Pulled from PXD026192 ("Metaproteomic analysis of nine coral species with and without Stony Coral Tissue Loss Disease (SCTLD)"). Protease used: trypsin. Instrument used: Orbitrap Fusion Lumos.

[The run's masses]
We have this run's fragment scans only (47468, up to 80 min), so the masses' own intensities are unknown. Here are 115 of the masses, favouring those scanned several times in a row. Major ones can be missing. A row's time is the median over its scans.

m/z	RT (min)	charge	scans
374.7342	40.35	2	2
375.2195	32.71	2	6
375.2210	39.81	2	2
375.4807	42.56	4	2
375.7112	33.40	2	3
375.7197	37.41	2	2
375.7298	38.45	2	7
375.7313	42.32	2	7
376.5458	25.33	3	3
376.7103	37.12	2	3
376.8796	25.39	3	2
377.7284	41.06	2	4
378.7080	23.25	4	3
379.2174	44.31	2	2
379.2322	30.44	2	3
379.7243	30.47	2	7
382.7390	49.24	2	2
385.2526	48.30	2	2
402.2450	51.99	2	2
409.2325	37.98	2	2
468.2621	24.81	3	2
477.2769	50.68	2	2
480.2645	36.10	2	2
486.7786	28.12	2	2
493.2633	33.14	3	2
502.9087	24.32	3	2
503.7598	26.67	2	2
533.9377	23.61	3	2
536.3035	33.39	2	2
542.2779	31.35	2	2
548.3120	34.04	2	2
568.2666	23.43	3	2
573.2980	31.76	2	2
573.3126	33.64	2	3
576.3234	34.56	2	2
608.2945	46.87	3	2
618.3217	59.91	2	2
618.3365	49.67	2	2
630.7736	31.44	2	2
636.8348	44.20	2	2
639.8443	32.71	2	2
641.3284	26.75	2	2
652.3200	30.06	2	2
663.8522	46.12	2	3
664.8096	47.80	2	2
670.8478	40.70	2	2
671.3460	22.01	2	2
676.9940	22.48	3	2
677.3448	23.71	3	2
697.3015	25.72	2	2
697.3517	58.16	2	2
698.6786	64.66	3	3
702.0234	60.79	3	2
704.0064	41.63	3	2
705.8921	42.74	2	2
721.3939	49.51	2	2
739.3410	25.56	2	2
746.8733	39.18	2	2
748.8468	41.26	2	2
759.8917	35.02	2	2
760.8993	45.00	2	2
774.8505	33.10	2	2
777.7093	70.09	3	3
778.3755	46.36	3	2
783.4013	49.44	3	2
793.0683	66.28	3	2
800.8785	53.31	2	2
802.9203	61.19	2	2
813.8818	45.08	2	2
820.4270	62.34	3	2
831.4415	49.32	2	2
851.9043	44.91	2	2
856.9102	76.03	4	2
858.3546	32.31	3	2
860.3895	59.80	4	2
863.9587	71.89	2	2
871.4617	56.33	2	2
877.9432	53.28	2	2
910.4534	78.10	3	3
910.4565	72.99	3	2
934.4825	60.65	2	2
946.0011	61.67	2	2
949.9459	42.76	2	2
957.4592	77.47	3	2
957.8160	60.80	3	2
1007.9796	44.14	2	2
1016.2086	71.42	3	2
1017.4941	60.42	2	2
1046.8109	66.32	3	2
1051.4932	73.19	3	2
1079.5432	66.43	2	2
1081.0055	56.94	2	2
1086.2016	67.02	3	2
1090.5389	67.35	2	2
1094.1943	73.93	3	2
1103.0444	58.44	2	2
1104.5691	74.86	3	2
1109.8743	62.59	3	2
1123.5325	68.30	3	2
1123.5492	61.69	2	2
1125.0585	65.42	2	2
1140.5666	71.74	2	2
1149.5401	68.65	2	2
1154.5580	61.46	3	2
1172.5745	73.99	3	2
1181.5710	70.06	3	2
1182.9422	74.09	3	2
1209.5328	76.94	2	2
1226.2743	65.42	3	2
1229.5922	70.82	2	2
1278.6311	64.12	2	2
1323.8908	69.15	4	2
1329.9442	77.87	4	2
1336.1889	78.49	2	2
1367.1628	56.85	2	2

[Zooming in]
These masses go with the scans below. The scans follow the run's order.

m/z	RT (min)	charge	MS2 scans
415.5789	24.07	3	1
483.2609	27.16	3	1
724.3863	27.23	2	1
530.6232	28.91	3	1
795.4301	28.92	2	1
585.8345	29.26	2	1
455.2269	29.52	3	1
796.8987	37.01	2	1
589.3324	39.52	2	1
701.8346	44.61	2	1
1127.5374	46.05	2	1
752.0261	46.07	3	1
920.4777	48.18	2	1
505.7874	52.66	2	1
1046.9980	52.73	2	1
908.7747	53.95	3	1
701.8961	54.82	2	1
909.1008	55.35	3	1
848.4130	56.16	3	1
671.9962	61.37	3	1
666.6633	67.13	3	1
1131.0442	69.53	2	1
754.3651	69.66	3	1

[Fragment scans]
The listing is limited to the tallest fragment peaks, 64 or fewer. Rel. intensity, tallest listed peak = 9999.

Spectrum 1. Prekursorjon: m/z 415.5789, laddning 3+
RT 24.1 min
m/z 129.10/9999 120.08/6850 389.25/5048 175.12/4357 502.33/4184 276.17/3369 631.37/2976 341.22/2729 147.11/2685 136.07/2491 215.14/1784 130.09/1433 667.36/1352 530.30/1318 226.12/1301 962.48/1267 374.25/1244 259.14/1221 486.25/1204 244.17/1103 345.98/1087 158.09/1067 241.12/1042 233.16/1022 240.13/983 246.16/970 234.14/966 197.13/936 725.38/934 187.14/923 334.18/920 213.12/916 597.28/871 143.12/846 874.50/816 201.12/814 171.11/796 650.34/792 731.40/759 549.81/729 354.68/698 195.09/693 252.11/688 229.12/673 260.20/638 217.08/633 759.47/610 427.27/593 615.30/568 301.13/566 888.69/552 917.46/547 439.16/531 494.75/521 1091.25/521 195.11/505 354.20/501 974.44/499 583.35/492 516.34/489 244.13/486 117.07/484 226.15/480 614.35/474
Peaks accounted for: 175.12 = y1, 276.17 = y2, 389.25 = y3, 502.33 = y4, 631.37 = y5, 759.47 = y6, 874.50 = y7, 486.25 = b4, 614.35 = b5, 158.09 = y1-NH3, 259.14 = y2-NH3, 549.81 = y9-H2O++, 240.13 = b2-H2O, 241.12 = b2-NH3, 354.20 = b3-NH3, 725.38 = b6-H2O
Proposed peptide: KELDKEIITR
Confidence in the match: very strong

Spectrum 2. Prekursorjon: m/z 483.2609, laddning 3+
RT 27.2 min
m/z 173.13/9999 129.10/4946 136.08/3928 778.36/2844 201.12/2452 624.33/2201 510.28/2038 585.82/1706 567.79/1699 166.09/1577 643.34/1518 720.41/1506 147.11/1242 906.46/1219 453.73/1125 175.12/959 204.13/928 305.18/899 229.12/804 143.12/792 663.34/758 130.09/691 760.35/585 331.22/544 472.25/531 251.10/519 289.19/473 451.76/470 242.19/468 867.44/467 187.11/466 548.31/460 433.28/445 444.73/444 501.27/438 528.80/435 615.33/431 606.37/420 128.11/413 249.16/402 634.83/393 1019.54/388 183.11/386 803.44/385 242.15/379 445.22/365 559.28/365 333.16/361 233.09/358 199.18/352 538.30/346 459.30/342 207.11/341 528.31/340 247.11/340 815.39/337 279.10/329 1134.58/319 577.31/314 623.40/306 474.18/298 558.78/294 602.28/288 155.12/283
Peaks accounted for: 147.11 = y1, 204.13 = y2, 305.18 = y3, 433.28 = y4, 548.31 = y5, 663.34 = y6, 778.36 = y7, 906.46 = y8, 453.73 = y8++, 1019.54 = y9, 510.28 = y9++, 1134.58 = y10, 567.79 = y10++, 624.33 = y11++, 201.12 = b2, 129.10 = y1-H2O, 130.09 = y1-NH3, 187.11 = y2-NH3, 760.35 = y7-H2O, 444.73 = y8-H2O++, 445.22 = y8-NH3++, 501.27 = y9-H2O++, 558.78 = y10-H2O++, 559.28 = y10-NH3++, 615.33 = y11-H2O++, 183.11 = b2-H2O, 173.13 = a2, 229.12 = int ID, 242.19 = int LK, 474.18 = int KDDD
Proposed peptide: SIIDLKDDDKTGK
Confidence in the match: very strong

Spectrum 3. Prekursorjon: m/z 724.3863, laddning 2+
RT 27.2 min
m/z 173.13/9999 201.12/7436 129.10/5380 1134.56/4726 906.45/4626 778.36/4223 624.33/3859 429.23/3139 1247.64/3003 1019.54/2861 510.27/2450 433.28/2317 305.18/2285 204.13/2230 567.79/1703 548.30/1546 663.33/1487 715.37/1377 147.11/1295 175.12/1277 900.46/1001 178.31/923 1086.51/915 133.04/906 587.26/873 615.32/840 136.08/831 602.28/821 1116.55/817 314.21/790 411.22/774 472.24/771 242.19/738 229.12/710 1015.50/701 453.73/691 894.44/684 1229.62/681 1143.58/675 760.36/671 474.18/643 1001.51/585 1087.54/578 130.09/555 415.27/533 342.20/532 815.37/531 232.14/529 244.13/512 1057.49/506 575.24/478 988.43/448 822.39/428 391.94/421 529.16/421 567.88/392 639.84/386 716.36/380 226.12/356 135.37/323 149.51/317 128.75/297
Same neutral mass as scan 2, at another charge and at about the same time. Recurring here: scan 2's y7, y8, y8++, y9, y9++, y10, y10++ and y11++.
Peaks accounted for: 147.11 = y1, 204.13 = y2, 305.18 = y3, 433.28 = y4, 548.30 = y5, 663.33 = y6, 778.36 = y7, 906.45 = y8, 453.73 = y8++, 1019.54 = y9, 510.27 = y9++, 1134.56 = y10, 567.79 = y10++, 1247.64 = y11, 624.33 = y11++, 201.12 = b2, 314.21 = b3, 429.23 = b4, 900.46 = b8, 1015.50 = b9, 1143.58 = b10, 129.10 = y1-H2O, 130.09 = y1-NH3, 415.27 = y4-H2O, 1116.55 = y10-H2O, 615.32 = y11-H2O++, 411.22 = b4-H2O, 173.13 = a2, 715.37 = parent-H2O++, 229.12 = int ID, 242.19 = int LK, 244.13 = int KD, 342.20 = int IID, 472.24 = int DLKD, 474.18 = int KDDD
Proposed peptide: SIIDLKDDDKTGK
Confidence in the match: very strong

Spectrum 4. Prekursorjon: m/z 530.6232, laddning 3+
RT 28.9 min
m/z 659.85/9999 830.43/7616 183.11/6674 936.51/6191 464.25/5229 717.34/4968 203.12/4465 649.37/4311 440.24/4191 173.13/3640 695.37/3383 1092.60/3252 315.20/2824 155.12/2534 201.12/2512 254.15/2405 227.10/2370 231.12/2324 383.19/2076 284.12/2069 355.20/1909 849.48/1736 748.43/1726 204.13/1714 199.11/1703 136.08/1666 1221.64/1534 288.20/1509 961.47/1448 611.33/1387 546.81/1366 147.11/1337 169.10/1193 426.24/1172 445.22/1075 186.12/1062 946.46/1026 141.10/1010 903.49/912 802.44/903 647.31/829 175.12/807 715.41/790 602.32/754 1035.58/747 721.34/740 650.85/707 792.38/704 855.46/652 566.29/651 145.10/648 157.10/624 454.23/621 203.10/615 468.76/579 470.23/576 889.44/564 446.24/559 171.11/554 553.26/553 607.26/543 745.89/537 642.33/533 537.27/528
Peaks accounted for: none
Proposed peptide: no peptide assigned

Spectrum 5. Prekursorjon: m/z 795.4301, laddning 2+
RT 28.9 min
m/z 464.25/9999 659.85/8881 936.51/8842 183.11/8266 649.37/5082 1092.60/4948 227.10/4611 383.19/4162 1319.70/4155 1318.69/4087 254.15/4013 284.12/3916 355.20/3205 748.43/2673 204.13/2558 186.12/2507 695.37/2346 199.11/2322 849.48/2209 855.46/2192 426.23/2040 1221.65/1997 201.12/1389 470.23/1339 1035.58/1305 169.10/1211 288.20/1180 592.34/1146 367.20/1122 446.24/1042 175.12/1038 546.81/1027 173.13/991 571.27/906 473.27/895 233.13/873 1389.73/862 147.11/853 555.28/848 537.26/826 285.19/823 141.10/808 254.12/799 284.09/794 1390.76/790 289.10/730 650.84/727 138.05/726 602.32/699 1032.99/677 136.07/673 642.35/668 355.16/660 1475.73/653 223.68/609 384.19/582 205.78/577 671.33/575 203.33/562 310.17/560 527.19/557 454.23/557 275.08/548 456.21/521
Peaks accounted for: none
Proposed peptide: unknown

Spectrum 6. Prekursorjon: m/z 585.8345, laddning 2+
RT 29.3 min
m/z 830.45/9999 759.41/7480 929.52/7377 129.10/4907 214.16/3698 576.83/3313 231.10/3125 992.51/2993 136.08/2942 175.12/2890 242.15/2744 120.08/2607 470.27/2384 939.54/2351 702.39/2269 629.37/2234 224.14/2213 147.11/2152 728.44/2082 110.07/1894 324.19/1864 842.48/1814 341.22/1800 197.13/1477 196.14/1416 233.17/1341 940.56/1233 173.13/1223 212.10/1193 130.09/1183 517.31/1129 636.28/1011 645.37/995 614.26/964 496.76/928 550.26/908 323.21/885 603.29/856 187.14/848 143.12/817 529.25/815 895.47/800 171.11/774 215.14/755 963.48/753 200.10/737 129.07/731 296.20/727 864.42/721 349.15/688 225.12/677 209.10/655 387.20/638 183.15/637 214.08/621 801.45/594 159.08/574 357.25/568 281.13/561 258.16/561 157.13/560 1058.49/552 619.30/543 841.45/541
Peaks accounted for: 175.12 = y1, 517.31 = y5, 645.37 = y7, 702.39 = y8, 759.41 = y9, 830.45 = y10, 929.52 = y11, 242.15 = b2, 341.22 = b3, 224.14 = b2-H2O, 225.12 = b2-NH3, 323.21 = b3-H2O, 324.19 = b3-NH3, 214.16 = a2, 576.83 = parent-H2O++, 129.07 = int AG, 143.12 = int VA-CO, 171.11 = int VA
Proposed peptide: QLVAGGGAGVVSR
Confidence in the match: very strong

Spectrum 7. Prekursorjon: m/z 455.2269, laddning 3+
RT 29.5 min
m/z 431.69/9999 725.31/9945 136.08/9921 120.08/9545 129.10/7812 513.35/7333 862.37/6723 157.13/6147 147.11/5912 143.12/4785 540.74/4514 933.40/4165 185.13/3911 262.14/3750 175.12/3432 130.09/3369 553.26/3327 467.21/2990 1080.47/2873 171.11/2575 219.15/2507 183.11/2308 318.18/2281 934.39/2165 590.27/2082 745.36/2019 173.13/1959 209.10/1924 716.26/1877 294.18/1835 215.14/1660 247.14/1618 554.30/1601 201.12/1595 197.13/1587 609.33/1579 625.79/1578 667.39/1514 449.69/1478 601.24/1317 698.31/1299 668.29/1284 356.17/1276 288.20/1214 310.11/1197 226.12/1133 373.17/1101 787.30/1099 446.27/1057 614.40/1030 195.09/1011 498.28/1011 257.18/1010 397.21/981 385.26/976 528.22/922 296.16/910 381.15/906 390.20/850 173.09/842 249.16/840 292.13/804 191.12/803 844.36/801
Peaks accounted for: 147.11 = y1, 262.14 = y2, 390.20 = y3, 553.26 = y4, 668.29 = y5, 725.31 = y6, 862.37 = y7, 431.69 = y7++, 933.40 = y8, 467.21 = y8++, 1080.47 = y9, 540.74 = y9++, 590.27 = y10++, 625.79 = y11++, 185.13 = b2, 129.10 = y1-H2O, 130.09 = y1-NH3, 373.17 = y3-NH3, 844.36 = y7-H2O, 397.21 = b8-H2O++, 157.13 = a2, 143.12 = int AV-CO, 171.11 = int AV, 195.09 = int HG, 209.10 = int AH, 219.15 = int VF-CO, 247.14 = int VF, 292.13 = int YQ, 310.11 = int HGD, 318.18 = int AVF, 356.17 = int FAH, 381.15 = int AHGD, 120.08 = imm F, 136.08 = imm Y
Proposed peptide: IAVFAHGDYQDK
Confidence in the match: very strong

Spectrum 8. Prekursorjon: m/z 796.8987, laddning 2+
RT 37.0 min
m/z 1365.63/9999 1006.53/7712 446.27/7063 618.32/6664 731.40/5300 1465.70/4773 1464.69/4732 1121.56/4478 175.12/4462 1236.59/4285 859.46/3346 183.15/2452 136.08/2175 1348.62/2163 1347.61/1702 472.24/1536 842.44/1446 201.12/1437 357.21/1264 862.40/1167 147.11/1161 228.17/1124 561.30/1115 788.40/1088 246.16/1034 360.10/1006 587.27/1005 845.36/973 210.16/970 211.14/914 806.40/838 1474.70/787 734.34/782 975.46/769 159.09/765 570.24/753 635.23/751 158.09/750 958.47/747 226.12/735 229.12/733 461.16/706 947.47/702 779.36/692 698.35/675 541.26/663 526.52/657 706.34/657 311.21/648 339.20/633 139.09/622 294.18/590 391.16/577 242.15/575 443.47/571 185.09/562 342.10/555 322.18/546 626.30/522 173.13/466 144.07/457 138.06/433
Peaks accounted for: none
Proposed peptide: not identified

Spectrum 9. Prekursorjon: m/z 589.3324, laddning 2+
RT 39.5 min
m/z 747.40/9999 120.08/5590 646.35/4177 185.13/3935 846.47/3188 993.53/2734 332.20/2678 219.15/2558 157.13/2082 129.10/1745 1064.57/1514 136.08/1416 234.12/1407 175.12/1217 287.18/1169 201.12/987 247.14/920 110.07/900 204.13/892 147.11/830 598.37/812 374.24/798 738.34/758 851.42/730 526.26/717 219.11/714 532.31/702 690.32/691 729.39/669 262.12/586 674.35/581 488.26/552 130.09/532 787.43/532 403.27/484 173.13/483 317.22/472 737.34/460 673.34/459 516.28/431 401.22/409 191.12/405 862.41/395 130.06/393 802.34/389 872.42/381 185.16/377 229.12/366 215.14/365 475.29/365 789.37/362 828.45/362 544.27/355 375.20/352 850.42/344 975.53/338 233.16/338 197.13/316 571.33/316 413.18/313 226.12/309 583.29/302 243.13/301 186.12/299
Peaks accounted for: 147.11 = y1, 204.13 = y2, 317.22 = y3, 374.24 = y4, 475.29 = y5, 747.40 = y9, 846.47 = y10, 993.53 = y11, 1064.57 = y12, 185.13 = b2, 332.20 = b3, 532.31 = b5, 646.35 = b7, 129.10 = y1-H2O, 130.09 = y1-NH3, 186.12 = y2-H2O, 729.39 = y9-H2O, 828.45 = y10-H2O, 975.53 = y11-H2O, 488.26 = y11-H2O++, 571.33 = b6-H2O, 157.13 = a2, 173.13 = int VT-CO, 191.12 = int AF-CO, 201.12 = int VT, 219.11 = int AF, 219.15 = int FV-CO, 247.14 = int FV, 120.08 = imm F
Proposed peptide: IAFVTGGGTGLGK
Confidence in the match: very strong

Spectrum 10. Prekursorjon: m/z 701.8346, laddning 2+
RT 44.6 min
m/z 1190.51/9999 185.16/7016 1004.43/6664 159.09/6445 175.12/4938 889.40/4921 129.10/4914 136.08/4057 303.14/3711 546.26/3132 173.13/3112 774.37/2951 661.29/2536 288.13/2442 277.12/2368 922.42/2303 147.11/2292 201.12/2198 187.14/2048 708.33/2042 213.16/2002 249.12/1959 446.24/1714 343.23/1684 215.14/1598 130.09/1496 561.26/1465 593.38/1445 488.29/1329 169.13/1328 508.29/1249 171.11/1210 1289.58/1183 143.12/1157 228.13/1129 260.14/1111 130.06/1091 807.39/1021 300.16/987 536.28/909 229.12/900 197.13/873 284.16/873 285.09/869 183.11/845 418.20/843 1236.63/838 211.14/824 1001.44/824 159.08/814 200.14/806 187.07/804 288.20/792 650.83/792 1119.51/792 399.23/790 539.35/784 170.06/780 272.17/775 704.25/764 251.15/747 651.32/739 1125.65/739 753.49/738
Peaks accounted for: 175.12 = y1, 418.20 = y3, 546.26 = y4, 661.29 = y5, 774.37 = y6, 889.40 = y7, 1004.43 = y8, 1190.51 = y9, 1289.58 = y10, 213.16 = b2, 185.16 = a2, 201.12 = int DL-CO, 229.12 = int DL, 159.09 = imm W
Proposed peptide: IVWDDLDQQDR
Confidence in the match: very strong

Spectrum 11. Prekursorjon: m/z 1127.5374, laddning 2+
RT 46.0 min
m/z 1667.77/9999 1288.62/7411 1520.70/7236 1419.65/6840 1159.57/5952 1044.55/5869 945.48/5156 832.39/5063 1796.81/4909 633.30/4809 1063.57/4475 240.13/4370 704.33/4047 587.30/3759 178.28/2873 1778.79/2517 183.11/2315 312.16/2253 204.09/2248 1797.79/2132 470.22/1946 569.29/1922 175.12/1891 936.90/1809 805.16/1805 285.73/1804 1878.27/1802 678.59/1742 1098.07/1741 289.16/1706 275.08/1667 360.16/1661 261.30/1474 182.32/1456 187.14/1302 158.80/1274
Peaks accounted for: 175.12 = y1, 289.16 = y2, 633.30 = y5, 704.33 = y6, 832.39 = y7, 945.48 = y8, 1044.55 = y9, 1159.57 = y10
Proposed peptide: VVEKEFNMDDVIQASQENR at M+3
Confidence in the match: moderate
Other possibilities: VVEKEFN[Deamidated]MDDVIQASQENR at M+2, very weak
The 1 Da shift has two readings: isotope or deamidation.

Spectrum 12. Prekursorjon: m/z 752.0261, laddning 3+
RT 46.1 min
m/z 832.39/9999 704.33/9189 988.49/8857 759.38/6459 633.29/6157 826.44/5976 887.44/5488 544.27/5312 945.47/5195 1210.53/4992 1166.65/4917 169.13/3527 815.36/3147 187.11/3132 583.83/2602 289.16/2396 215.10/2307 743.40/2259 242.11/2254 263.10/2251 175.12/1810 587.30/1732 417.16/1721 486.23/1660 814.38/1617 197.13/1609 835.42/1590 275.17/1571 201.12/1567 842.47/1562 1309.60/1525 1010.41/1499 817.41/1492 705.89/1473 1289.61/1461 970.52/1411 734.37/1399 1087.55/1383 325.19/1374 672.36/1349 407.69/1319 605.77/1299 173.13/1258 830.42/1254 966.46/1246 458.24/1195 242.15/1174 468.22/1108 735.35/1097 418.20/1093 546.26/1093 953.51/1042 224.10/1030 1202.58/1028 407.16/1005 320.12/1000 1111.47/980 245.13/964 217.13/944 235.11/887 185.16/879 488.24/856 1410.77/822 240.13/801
Peaks accounted for: 175.12 = y1, 289.16 = y2, 418.20 = y3, 546.26 = y4, 633.29 = y5, 704.33 = y6, 832.39 = y7, 945.47 = y8, 814.38 = y7-H2O, 815.36 = y7-NH3, 407.69 = y7-H2O++
Proposed peptide: VVEKEFN[Deamidated]MDDVIQASQENR at M+2
Confidence in the match: moderate
Other possibilities: VVEKEFNMDDVIQASQENR at M+3, very weak
The 1 Da shift has two readings: isotope or deamidation.

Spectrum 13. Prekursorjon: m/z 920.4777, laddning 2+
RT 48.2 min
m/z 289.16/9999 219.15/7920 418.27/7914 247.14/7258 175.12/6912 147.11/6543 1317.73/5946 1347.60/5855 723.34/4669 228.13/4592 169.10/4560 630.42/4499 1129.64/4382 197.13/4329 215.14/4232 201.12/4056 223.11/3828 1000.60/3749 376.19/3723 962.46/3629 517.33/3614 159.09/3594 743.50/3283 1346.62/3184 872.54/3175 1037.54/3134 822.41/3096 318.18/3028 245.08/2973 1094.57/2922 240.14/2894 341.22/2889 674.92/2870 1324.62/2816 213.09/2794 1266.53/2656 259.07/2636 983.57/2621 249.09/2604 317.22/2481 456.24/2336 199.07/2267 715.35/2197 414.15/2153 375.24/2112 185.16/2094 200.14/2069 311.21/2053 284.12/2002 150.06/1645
Peaks accounted for: 147.11 = y1, 317.22 = y3, 418.27 = y4, 517.33 = y5, 630.42 = y6, 743.50 = y7, 872.54 = y8, 1000.60 = y9, 1129.64 = y10, 1317.73 = y12, 247.14 = b2, 376.19 = b3, 983.57 = y9-NH3, 219.15 = a2
Proposed peptide: FVEM[Oxidation]STEQEILVTGIK
Confidence in the match: very strong

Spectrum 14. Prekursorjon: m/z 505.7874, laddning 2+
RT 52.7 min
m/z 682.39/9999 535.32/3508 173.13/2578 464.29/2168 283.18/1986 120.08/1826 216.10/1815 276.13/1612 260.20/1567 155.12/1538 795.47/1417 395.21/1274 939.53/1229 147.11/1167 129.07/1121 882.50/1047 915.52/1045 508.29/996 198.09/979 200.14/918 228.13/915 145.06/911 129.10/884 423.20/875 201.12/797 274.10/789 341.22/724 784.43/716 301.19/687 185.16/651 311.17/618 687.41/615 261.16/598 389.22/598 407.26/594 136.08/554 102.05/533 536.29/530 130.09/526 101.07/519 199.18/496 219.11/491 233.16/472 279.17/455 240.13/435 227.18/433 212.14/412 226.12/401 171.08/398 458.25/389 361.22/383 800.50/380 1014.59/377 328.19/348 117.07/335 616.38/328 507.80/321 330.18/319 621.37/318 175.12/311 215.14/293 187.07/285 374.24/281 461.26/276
Peaks accounted for: 147.11 = y1, 260.20 = y2, 407.26 = y3, 464.29 = y4, 535.32 = y5, 682.39 = y6, 795.47 = y7, 882.50 = y8, 939.53 = y9, 129.07 = b2, 216.10 = b3, 129.10 = y1-H2O, 130.09 = y1-NH3, 461.26 = y9-H2O++, 198.09 = b3-H2O, 311.17 = b4-H2O, 101.07 = a2, 117.07 = int GS-CO, 145.06 = int GS, 173.13 = int SI-CO, 201.12 = int SI, 219.11 = int FA, 233.16 = int IF-CO, 261.16 = int IF, 276.13 = int FAG, 389.22 = int IFAG, 423.20 = int FAGF, 120.08 = imm F
Proposed peptide: AGSIFAGFLK
Confidence in the match: very strong

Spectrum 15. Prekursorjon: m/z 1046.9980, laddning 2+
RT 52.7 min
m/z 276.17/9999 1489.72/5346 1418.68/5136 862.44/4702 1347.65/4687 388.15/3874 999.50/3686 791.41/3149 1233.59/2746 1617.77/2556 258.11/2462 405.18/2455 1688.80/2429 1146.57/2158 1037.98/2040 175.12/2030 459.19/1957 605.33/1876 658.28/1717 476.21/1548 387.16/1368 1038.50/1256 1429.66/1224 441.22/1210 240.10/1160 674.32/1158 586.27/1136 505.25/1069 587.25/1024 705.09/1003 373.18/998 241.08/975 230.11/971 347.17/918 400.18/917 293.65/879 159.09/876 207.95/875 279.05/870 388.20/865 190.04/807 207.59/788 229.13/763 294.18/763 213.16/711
Peaks accounted for: none
Proposed peptide: unknown

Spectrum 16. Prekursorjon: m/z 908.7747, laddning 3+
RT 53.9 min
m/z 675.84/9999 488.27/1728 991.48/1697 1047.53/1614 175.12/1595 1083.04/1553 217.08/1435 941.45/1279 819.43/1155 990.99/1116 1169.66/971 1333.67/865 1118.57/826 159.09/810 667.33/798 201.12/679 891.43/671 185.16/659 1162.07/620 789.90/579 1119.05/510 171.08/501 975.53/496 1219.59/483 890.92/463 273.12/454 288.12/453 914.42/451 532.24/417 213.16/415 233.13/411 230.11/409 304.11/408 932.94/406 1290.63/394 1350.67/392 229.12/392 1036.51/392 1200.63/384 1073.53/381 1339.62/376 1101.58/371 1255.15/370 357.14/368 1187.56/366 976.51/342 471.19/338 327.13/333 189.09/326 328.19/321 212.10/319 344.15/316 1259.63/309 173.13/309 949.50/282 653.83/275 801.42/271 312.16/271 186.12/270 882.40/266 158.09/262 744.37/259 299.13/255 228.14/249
Peaks accounted for: 175.12 = y1, 819.43 = y7, 975.53 = y8, 488.27 = y8++, 1350.67 = y11, 675.84 = y11++, 789.90 = y13++, 890.92 = y15++, 941.45 = y16++, 990.99 = y17++, 1047.53 = y18++, 1083.04 = y19++, 1118.57 = y20++, 1162.07 = y21++, 217.08 = b2, 288.12 = b3, 158.09 = y1-NH3, 344.15 = y3-NH3, 801.42 = y7-H2O, 1073.53 = y9-NH3, 1333.67 = y11-NH3, 667.33 = y11-NH3++, 882.40 = y15-NH3++, 932.94 = y16-NH3++, 471.19 = b5-H2O, 189.09 = a2, 173.13 = int VT-CO, 185.16 = int LV-CO, 201.12 = int VT, 212.10 = int SAA-H2O, 213.16 = int LV, 229.12 = int DI, 230.11 = int SAA, 273.12 = int ANS, 991.48 = y17++ isotope
Proposed peptide: TDANSAALVTSDIDPYDRPFLTGER
Confidence in the match: very strong

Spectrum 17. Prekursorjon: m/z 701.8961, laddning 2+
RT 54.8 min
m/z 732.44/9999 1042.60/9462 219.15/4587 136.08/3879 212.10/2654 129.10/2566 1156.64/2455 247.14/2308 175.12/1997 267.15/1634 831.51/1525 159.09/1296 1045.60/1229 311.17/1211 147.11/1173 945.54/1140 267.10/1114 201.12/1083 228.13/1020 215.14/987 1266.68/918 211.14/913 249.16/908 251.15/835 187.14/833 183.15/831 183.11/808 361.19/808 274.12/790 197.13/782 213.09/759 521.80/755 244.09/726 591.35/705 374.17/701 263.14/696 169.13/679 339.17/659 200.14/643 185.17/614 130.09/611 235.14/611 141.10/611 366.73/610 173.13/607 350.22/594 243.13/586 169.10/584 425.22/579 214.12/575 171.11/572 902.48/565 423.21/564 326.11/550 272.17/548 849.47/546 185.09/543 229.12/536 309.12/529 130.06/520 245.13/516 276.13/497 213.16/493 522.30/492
Peaks accounted for: 175.12 = y1, 522.30 = y4, 732.44 = y6, 366.73 = y6++, 831.51 = y7, 945.54 = y8, 1042.60 = y9, 521.80 = y9++, 1156.64 = y10, 247.14 = b2, 361.19 = b3, 219.15 = a2, 169.13 = int VP-CO, 173.13 = int IS-CO, 183.11 = int IS-H2O, 183.15 = int PI-CO, 197.13 = int VP, 201.12 = int IS, 211.14 = int PI, 212.10 = int NP, 214.12 = int VN, 311.17 = int VNP, 425.22 = int VNPN
Proposed peptide: FVNPNVPISFLR
Confidence in the match: very strong

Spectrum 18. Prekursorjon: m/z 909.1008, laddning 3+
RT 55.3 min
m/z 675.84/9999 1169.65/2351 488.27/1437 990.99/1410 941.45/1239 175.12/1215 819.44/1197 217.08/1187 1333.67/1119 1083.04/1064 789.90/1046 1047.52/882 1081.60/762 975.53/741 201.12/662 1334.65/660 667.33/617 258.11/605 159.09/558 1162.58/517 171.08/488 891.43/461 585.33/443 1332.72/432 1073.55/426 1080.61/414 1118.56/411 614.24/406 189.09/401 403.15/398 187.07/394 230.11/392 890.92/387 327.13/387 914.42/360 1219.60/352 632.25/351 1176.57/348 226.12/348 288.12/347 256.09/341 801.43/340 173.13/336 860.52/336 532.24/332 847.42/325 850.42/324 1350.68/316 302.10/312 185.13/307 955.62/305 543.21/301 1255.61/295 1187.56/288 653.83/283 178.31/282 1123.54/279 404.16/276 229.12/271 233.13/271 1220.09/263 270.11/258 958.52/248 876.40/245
Against scan 16, the neutral mass is about 0.98 Da heavier. The peaks in common include scan 16's y11++, y13++, y15++, y16++, y17++, y18++, y19++ and y20++.
Peaks accounted for: 175.12 = y1, 819.44 = y7, 975.53 = y8, 488.27 = y8++, 1350.68 = y11, 675.84 = y11++, 789.90 = y13++, 847.42 = y14++, 890.92 = y15++, 941.45 = y16++, 990.99 = y17++, 1047.52 = y18++, 1083.04 = y19++, 1118.56 = y20++, 1219.60 = y22++, 217.08 = b2, 288.12 = b3, 403.15 = b4, 632.25 = b7, 801.43 = y7-H2O, 958.52 = y8-NH3, 1073.55 = y9-NH3, 1333.67 = y11-NH3, 667.33 = y11-NH3++, 270.11 = b3-H2O, 543.21 = b6-H2O, 614.24 = b7-H2O, 1123.54 = b21-H2O++, 189.09 = a2, 173.13 = int VT-CO, 185.13 = int AL, 187.07 = int DA, 201.12 = int VT, 229.12 = int DI, 230.11 = int SAA, 302.10 = int DAN[Deamidated], 891.43 = y15++ isotope
Proposed peptide: TDAN[Deamidated]SAALVTSDIDPYDRPFLTGER
Confidence in the match: very strong

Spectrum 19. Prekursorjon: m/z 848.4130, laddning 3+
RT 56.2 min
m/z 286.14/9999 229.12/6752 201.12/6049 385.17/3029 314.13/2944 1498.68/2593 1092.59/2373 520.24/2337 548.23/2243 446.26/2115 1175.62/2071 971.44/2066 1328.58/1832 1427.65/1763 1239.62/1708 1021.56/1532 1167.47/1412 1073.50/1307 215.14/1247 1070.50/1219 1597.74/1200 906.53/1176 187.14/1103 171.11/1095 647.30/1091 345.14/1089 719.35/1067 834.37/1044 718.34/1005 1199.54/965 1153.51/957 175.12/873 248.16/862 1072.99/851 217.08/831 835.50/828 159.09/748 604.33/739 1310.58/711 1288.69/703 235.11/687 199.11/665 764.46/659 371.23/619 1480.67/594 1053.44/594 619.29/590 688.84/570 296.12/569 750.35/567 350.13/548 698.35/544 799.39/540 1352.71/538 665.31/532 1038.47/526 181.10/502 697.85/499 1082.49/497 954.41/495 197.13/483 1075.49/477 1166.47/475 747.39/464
Peaks accounted for: 248.16 = y2, 446.26 = y4, 604.33 = y6, 719.35 = y7, 834.37 = y8, 971.44 = y9, 1070.50 = y10, 1199.54 = y11, 1328.58 = y12, 1427.65 = y13, 1498.68 = y14, 1597.74 = y15, 799.39 = y15++, 1072.99 = y20++, 229.12 = b2, 286.14 = b3, 954.41 = y9-NH3, 1310.58 = y12-H2O, 1480.67 = y14-H2O, 201.12 = a2, 171.11 = int LG, 181.10 = int PT-H2O, 199.11 = int PT, 217.08 = int TD, 235.11 = int AY, 296.12 = int PTD-H2O, 314.13 = int PTD, 350.13 = int DAY, 385.17 = int PTDA, 548.23 = int PTDAY, 647.30 = int PTDAYV, 1073.50 = y20++ isotope
Proposed peptide: DLGLPTDAYVAVEEVHDDGTPTTK
Confidence in the match: very strong

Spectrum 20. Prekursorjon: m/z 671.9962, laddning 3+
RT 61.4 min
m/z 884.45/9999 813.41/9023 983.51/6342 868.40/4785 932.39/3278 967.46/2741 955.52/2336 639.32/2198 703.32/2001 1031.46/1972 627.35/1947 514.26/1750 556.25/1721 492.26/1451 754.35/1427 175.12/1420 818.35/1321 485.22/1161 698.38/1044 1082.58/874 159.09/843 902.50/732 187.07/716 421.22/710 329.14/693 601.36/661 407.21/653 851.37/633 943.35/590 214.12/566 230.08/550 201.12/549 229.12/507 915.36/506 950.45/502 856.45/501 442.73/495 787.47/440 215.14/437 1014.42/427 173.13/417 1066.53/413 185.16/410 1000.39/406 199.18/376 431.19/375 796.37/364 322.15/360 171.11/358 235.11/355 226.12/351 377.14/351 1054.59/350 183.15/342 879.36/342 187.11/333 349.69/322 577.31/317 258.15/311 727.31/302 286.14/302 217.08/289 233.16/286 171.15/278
Peaks accounted for: 175.12 = y1, 322.15 = y2, 485.22 = y3, 556.25 = y4, 703.32 = y5, 818.35 = y6, 932.39 = y7, 1031.46 = y8, 514.26 = b4, 627.35 = b5, 983.51 = b9, 492.26 = b9++, 1082.58 = b10, 421.22 = y3-CH4SO, 639.32 = y5-CH4SO, 754.35 = y6-CH4SO, 868.40 = y7-CH4SO, 915.36 = y7-NH3, 967.46 = y8-CH4SO, 955.52 = a9, 1054.59 = a10, 286.14 = int DLG, 329.14 = int VND, 377.14 = int NDF
Proposed peptide: RLEDLGDAIVNDFAYM[Oxidation]R
Confidence in the match: very strong

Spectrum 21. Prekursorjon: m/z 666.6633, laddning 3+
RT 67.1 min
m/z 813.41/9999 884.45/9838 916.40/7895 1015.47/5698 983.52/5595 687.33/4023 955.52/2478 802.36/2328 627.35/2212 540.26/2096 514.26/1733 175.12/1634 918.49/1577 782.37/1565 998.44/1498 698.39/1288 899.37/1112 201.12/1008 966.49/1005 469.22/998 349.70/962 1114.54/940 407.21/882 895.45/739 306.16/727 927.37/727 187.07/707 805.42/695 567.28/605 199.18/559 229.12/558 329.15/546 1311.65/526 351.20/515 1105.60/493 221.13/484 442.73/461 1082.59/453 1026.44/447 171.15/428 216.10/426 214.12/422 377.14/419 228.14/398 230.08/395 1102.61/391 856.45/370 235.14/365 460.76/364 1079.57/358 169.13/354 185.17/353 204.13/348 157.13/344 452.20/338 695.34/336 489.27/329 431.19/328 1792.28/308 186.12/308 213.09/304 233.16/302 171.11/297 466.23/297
Against scan 20, this peptide measures about 16.00 Da lighter. The peaks in common include that scan's b4, b5, b9, b10 and y1. Moved by the same mass: scan 20's y2 to 306.16, y3 to 469.22, y4 to 540.26, y5 to 687.33, y6 to 802.36.
Peaks accounted for: 175.12 = y1, 306.16 = y2, 469.22 = y3, 540.26 = y4, 687.33 = y5, 802.36 = y6, 916.40 = y7, 1015.47 = y8, 514.26 = b4, 627.35 = b5, 983.52 = b9, 1082.59 = b10, 1311.65 = b12, 452.20 = y3-NH3, 899.37 = y7-NH3, 998.44 = y8-NH3, 782.37 = b7-NH3, 966.49 = b9-NH3, 955.52 = a9, 171.11 = int LG, 186.12 = int VN-CO, 187.07 = int DA, 201.12 = int DL-CO, 214.12 = int VN, 229.12 = int DL, 230.08 = int ND, 329.15 = int VND, 377.14 = int NDF
Proposed peptide: RLEDLGDAIVNDFAYMR
Confidence in the match: very strong

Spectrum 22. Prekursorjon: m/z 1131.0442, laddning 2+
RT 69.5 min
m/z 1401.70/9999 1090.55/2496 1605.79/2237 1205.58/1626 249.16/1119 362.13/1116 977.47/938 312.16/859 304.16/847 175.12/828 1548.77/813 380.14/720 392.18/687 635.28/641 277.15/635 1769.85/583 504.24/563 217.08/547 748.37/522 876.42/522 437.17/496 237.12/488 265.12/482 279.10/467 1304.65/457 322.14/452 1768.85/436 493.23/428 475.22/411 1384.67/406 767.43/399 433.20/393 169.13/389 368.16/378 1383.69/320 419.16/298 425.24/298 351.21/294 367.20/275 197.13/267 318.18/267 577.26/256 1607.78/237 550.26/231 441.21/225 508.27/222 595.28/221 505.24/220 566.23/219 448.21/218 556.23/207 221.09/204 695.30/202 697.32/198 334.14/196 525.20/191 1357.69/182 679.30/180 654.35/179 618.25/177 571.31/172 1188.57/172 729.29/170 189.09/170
Peaks accounted for: 175.12 = y1, 304.16 = y2, 433.20 = y3, 504.24 = y4, 635.28 = y5, 748.37 = y6, 876.42 = y7, 977.47 = y8, 1090.55 = y9, 1205.58 = y10, 1304.65 = y11, 1401.70 = y12, 1548.77 = y13, 1605.79 = y14, 1768.85 = y15, 277.15 = b2, 392.18 = b3, 493.23 = b4, 618.25 = y5-NH3, 1188.57 = y10-NH3, 1383.69 = y12-H2O, 1384.67 = y12-NH3, 475.22 = b4-H2O, 695.30 = b6-H2O, 249.16 = a2, 169.13 = int PV-CO, 189.09 = int DT-CO, 197.13 = int PV, 217.08 = int DT, 221.09 = int YG, 237.12 = int TY-CO, 265.12 = int TY, 279.10 = int YD, 312.16 = int PVD, 322.14 = int TYG, 362.13 = int YDT-H2O, 368.16 = int YGF, 380.14 = int YDT, 425.24 = int PVDL, 437.17 = int DTYG, 654.35 = int PVDLTQ, 1769.85 = y15 isotope
Proposed peptide: LYDTYGFPVDLTQLMAEER
Confidence in the match: very strong

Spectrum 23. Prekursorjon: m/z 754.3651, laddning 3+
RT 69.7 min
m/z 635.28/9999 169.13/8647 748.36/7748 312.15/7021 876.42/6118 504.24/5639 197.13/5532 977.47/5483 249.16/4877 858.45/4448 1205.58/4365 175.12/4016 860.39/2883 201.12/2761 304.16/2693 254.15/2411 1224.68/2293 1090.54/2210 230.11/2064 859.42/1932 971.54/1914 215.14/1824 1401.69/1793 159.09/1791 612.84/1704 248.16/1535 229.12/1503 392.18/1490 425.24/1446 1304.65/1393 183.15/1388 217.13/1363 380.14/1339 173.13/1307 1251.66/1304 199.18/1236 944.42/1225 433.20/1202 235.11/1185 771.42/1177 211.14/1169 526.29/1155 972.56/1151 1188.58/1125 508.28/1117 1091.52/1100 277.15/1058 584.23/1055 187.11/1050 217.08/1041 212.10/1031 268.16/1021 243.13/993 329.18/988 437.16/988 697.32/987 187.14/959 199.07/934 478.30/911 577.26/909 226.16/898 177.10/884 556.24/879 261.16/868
The same neutral mass as scan 22, at another charge and at about the same time. Shared peaks include scan 22's y5, y6, y7, y8, y9, y10, y11 and y12.
Peaks accounted for: 175.12 = y1, 304.16 = y2, 433.20 = y3, 504.24 = y4, 635.28 = y5, 748.36 = y6, 876.42 = y7, 977.47 = y8, 1090.54 = y9, 1205.58 = y10, 1304.65 = y11, 1401.69 = y12, 277.15 = b2, 392.18 = b3, 249.16 = a2, 169.13 = int PV-CO, 187.14 = int LT-CO, 197.13 = int PV, 199.07 = int DT-H2O, 201.12 = int DL-CO, 212.10 = int TQ-H2O, 215.14 = int LT, 217.08 = int DT, 229.12 = int DL, 230.11 = int TQ, 312.15 = int PVD, 380.14 = int YDT, 425.24 = int PVDL, 437.16 = int DTYG
Proposed peptide: LYDTYGFPVDLTQLMAEER
Confidence in the match: very strong

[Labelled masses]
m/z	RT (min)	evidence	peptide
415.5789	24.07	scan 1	KELDKEIITR
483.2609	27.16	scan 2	SIIDLKDDDKTGK
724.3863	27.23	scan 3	SIIDLKDDDKTGK
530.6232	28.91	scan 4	unlabelled
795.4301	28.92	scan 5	unlabelled
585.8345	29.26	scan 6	QLVAGGGAGVVSR
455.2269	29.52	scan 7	IAVFAHGDYQDK
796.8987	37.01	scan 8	unlabelled
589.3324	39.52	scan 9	IAFVTGGGTGLGK
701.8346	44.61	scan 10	IVWDDLDQQDR
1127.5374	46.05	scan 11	VVEKEFNMDDVIQASQENR at M+3 (uncertain)
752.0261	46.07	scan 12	VVEKEFN[Deamidated]MDDVIQASQENR at M+2 (uncertain)
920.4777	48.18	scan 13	FVEM[Oxidation]STEQEILVTGIK
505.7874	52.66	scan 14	AGSIFAGFLK
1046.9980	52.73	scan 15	unlabelled
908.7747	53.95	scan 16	TDANSAALVTSDIDPYDRPFLTGER
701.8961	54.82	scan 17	FVNPNVPISFLR
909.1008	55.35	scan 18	TDAN[Deamidated]SAALVTSDIDPYDRPFLTGER
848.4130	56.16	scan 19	DLGLPTDAYVAVEEVHDDGTPTTK
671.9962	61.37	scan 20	RLEDLGDAIVNDFAYM[Oxidation]R
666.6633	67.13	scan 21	RLEDLGDAIVNDFAYMR
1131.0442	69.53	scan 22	LYDTYGFPVDLTQLMAEER
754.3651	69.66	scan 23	LYDTYGFPVDLTQLMAEER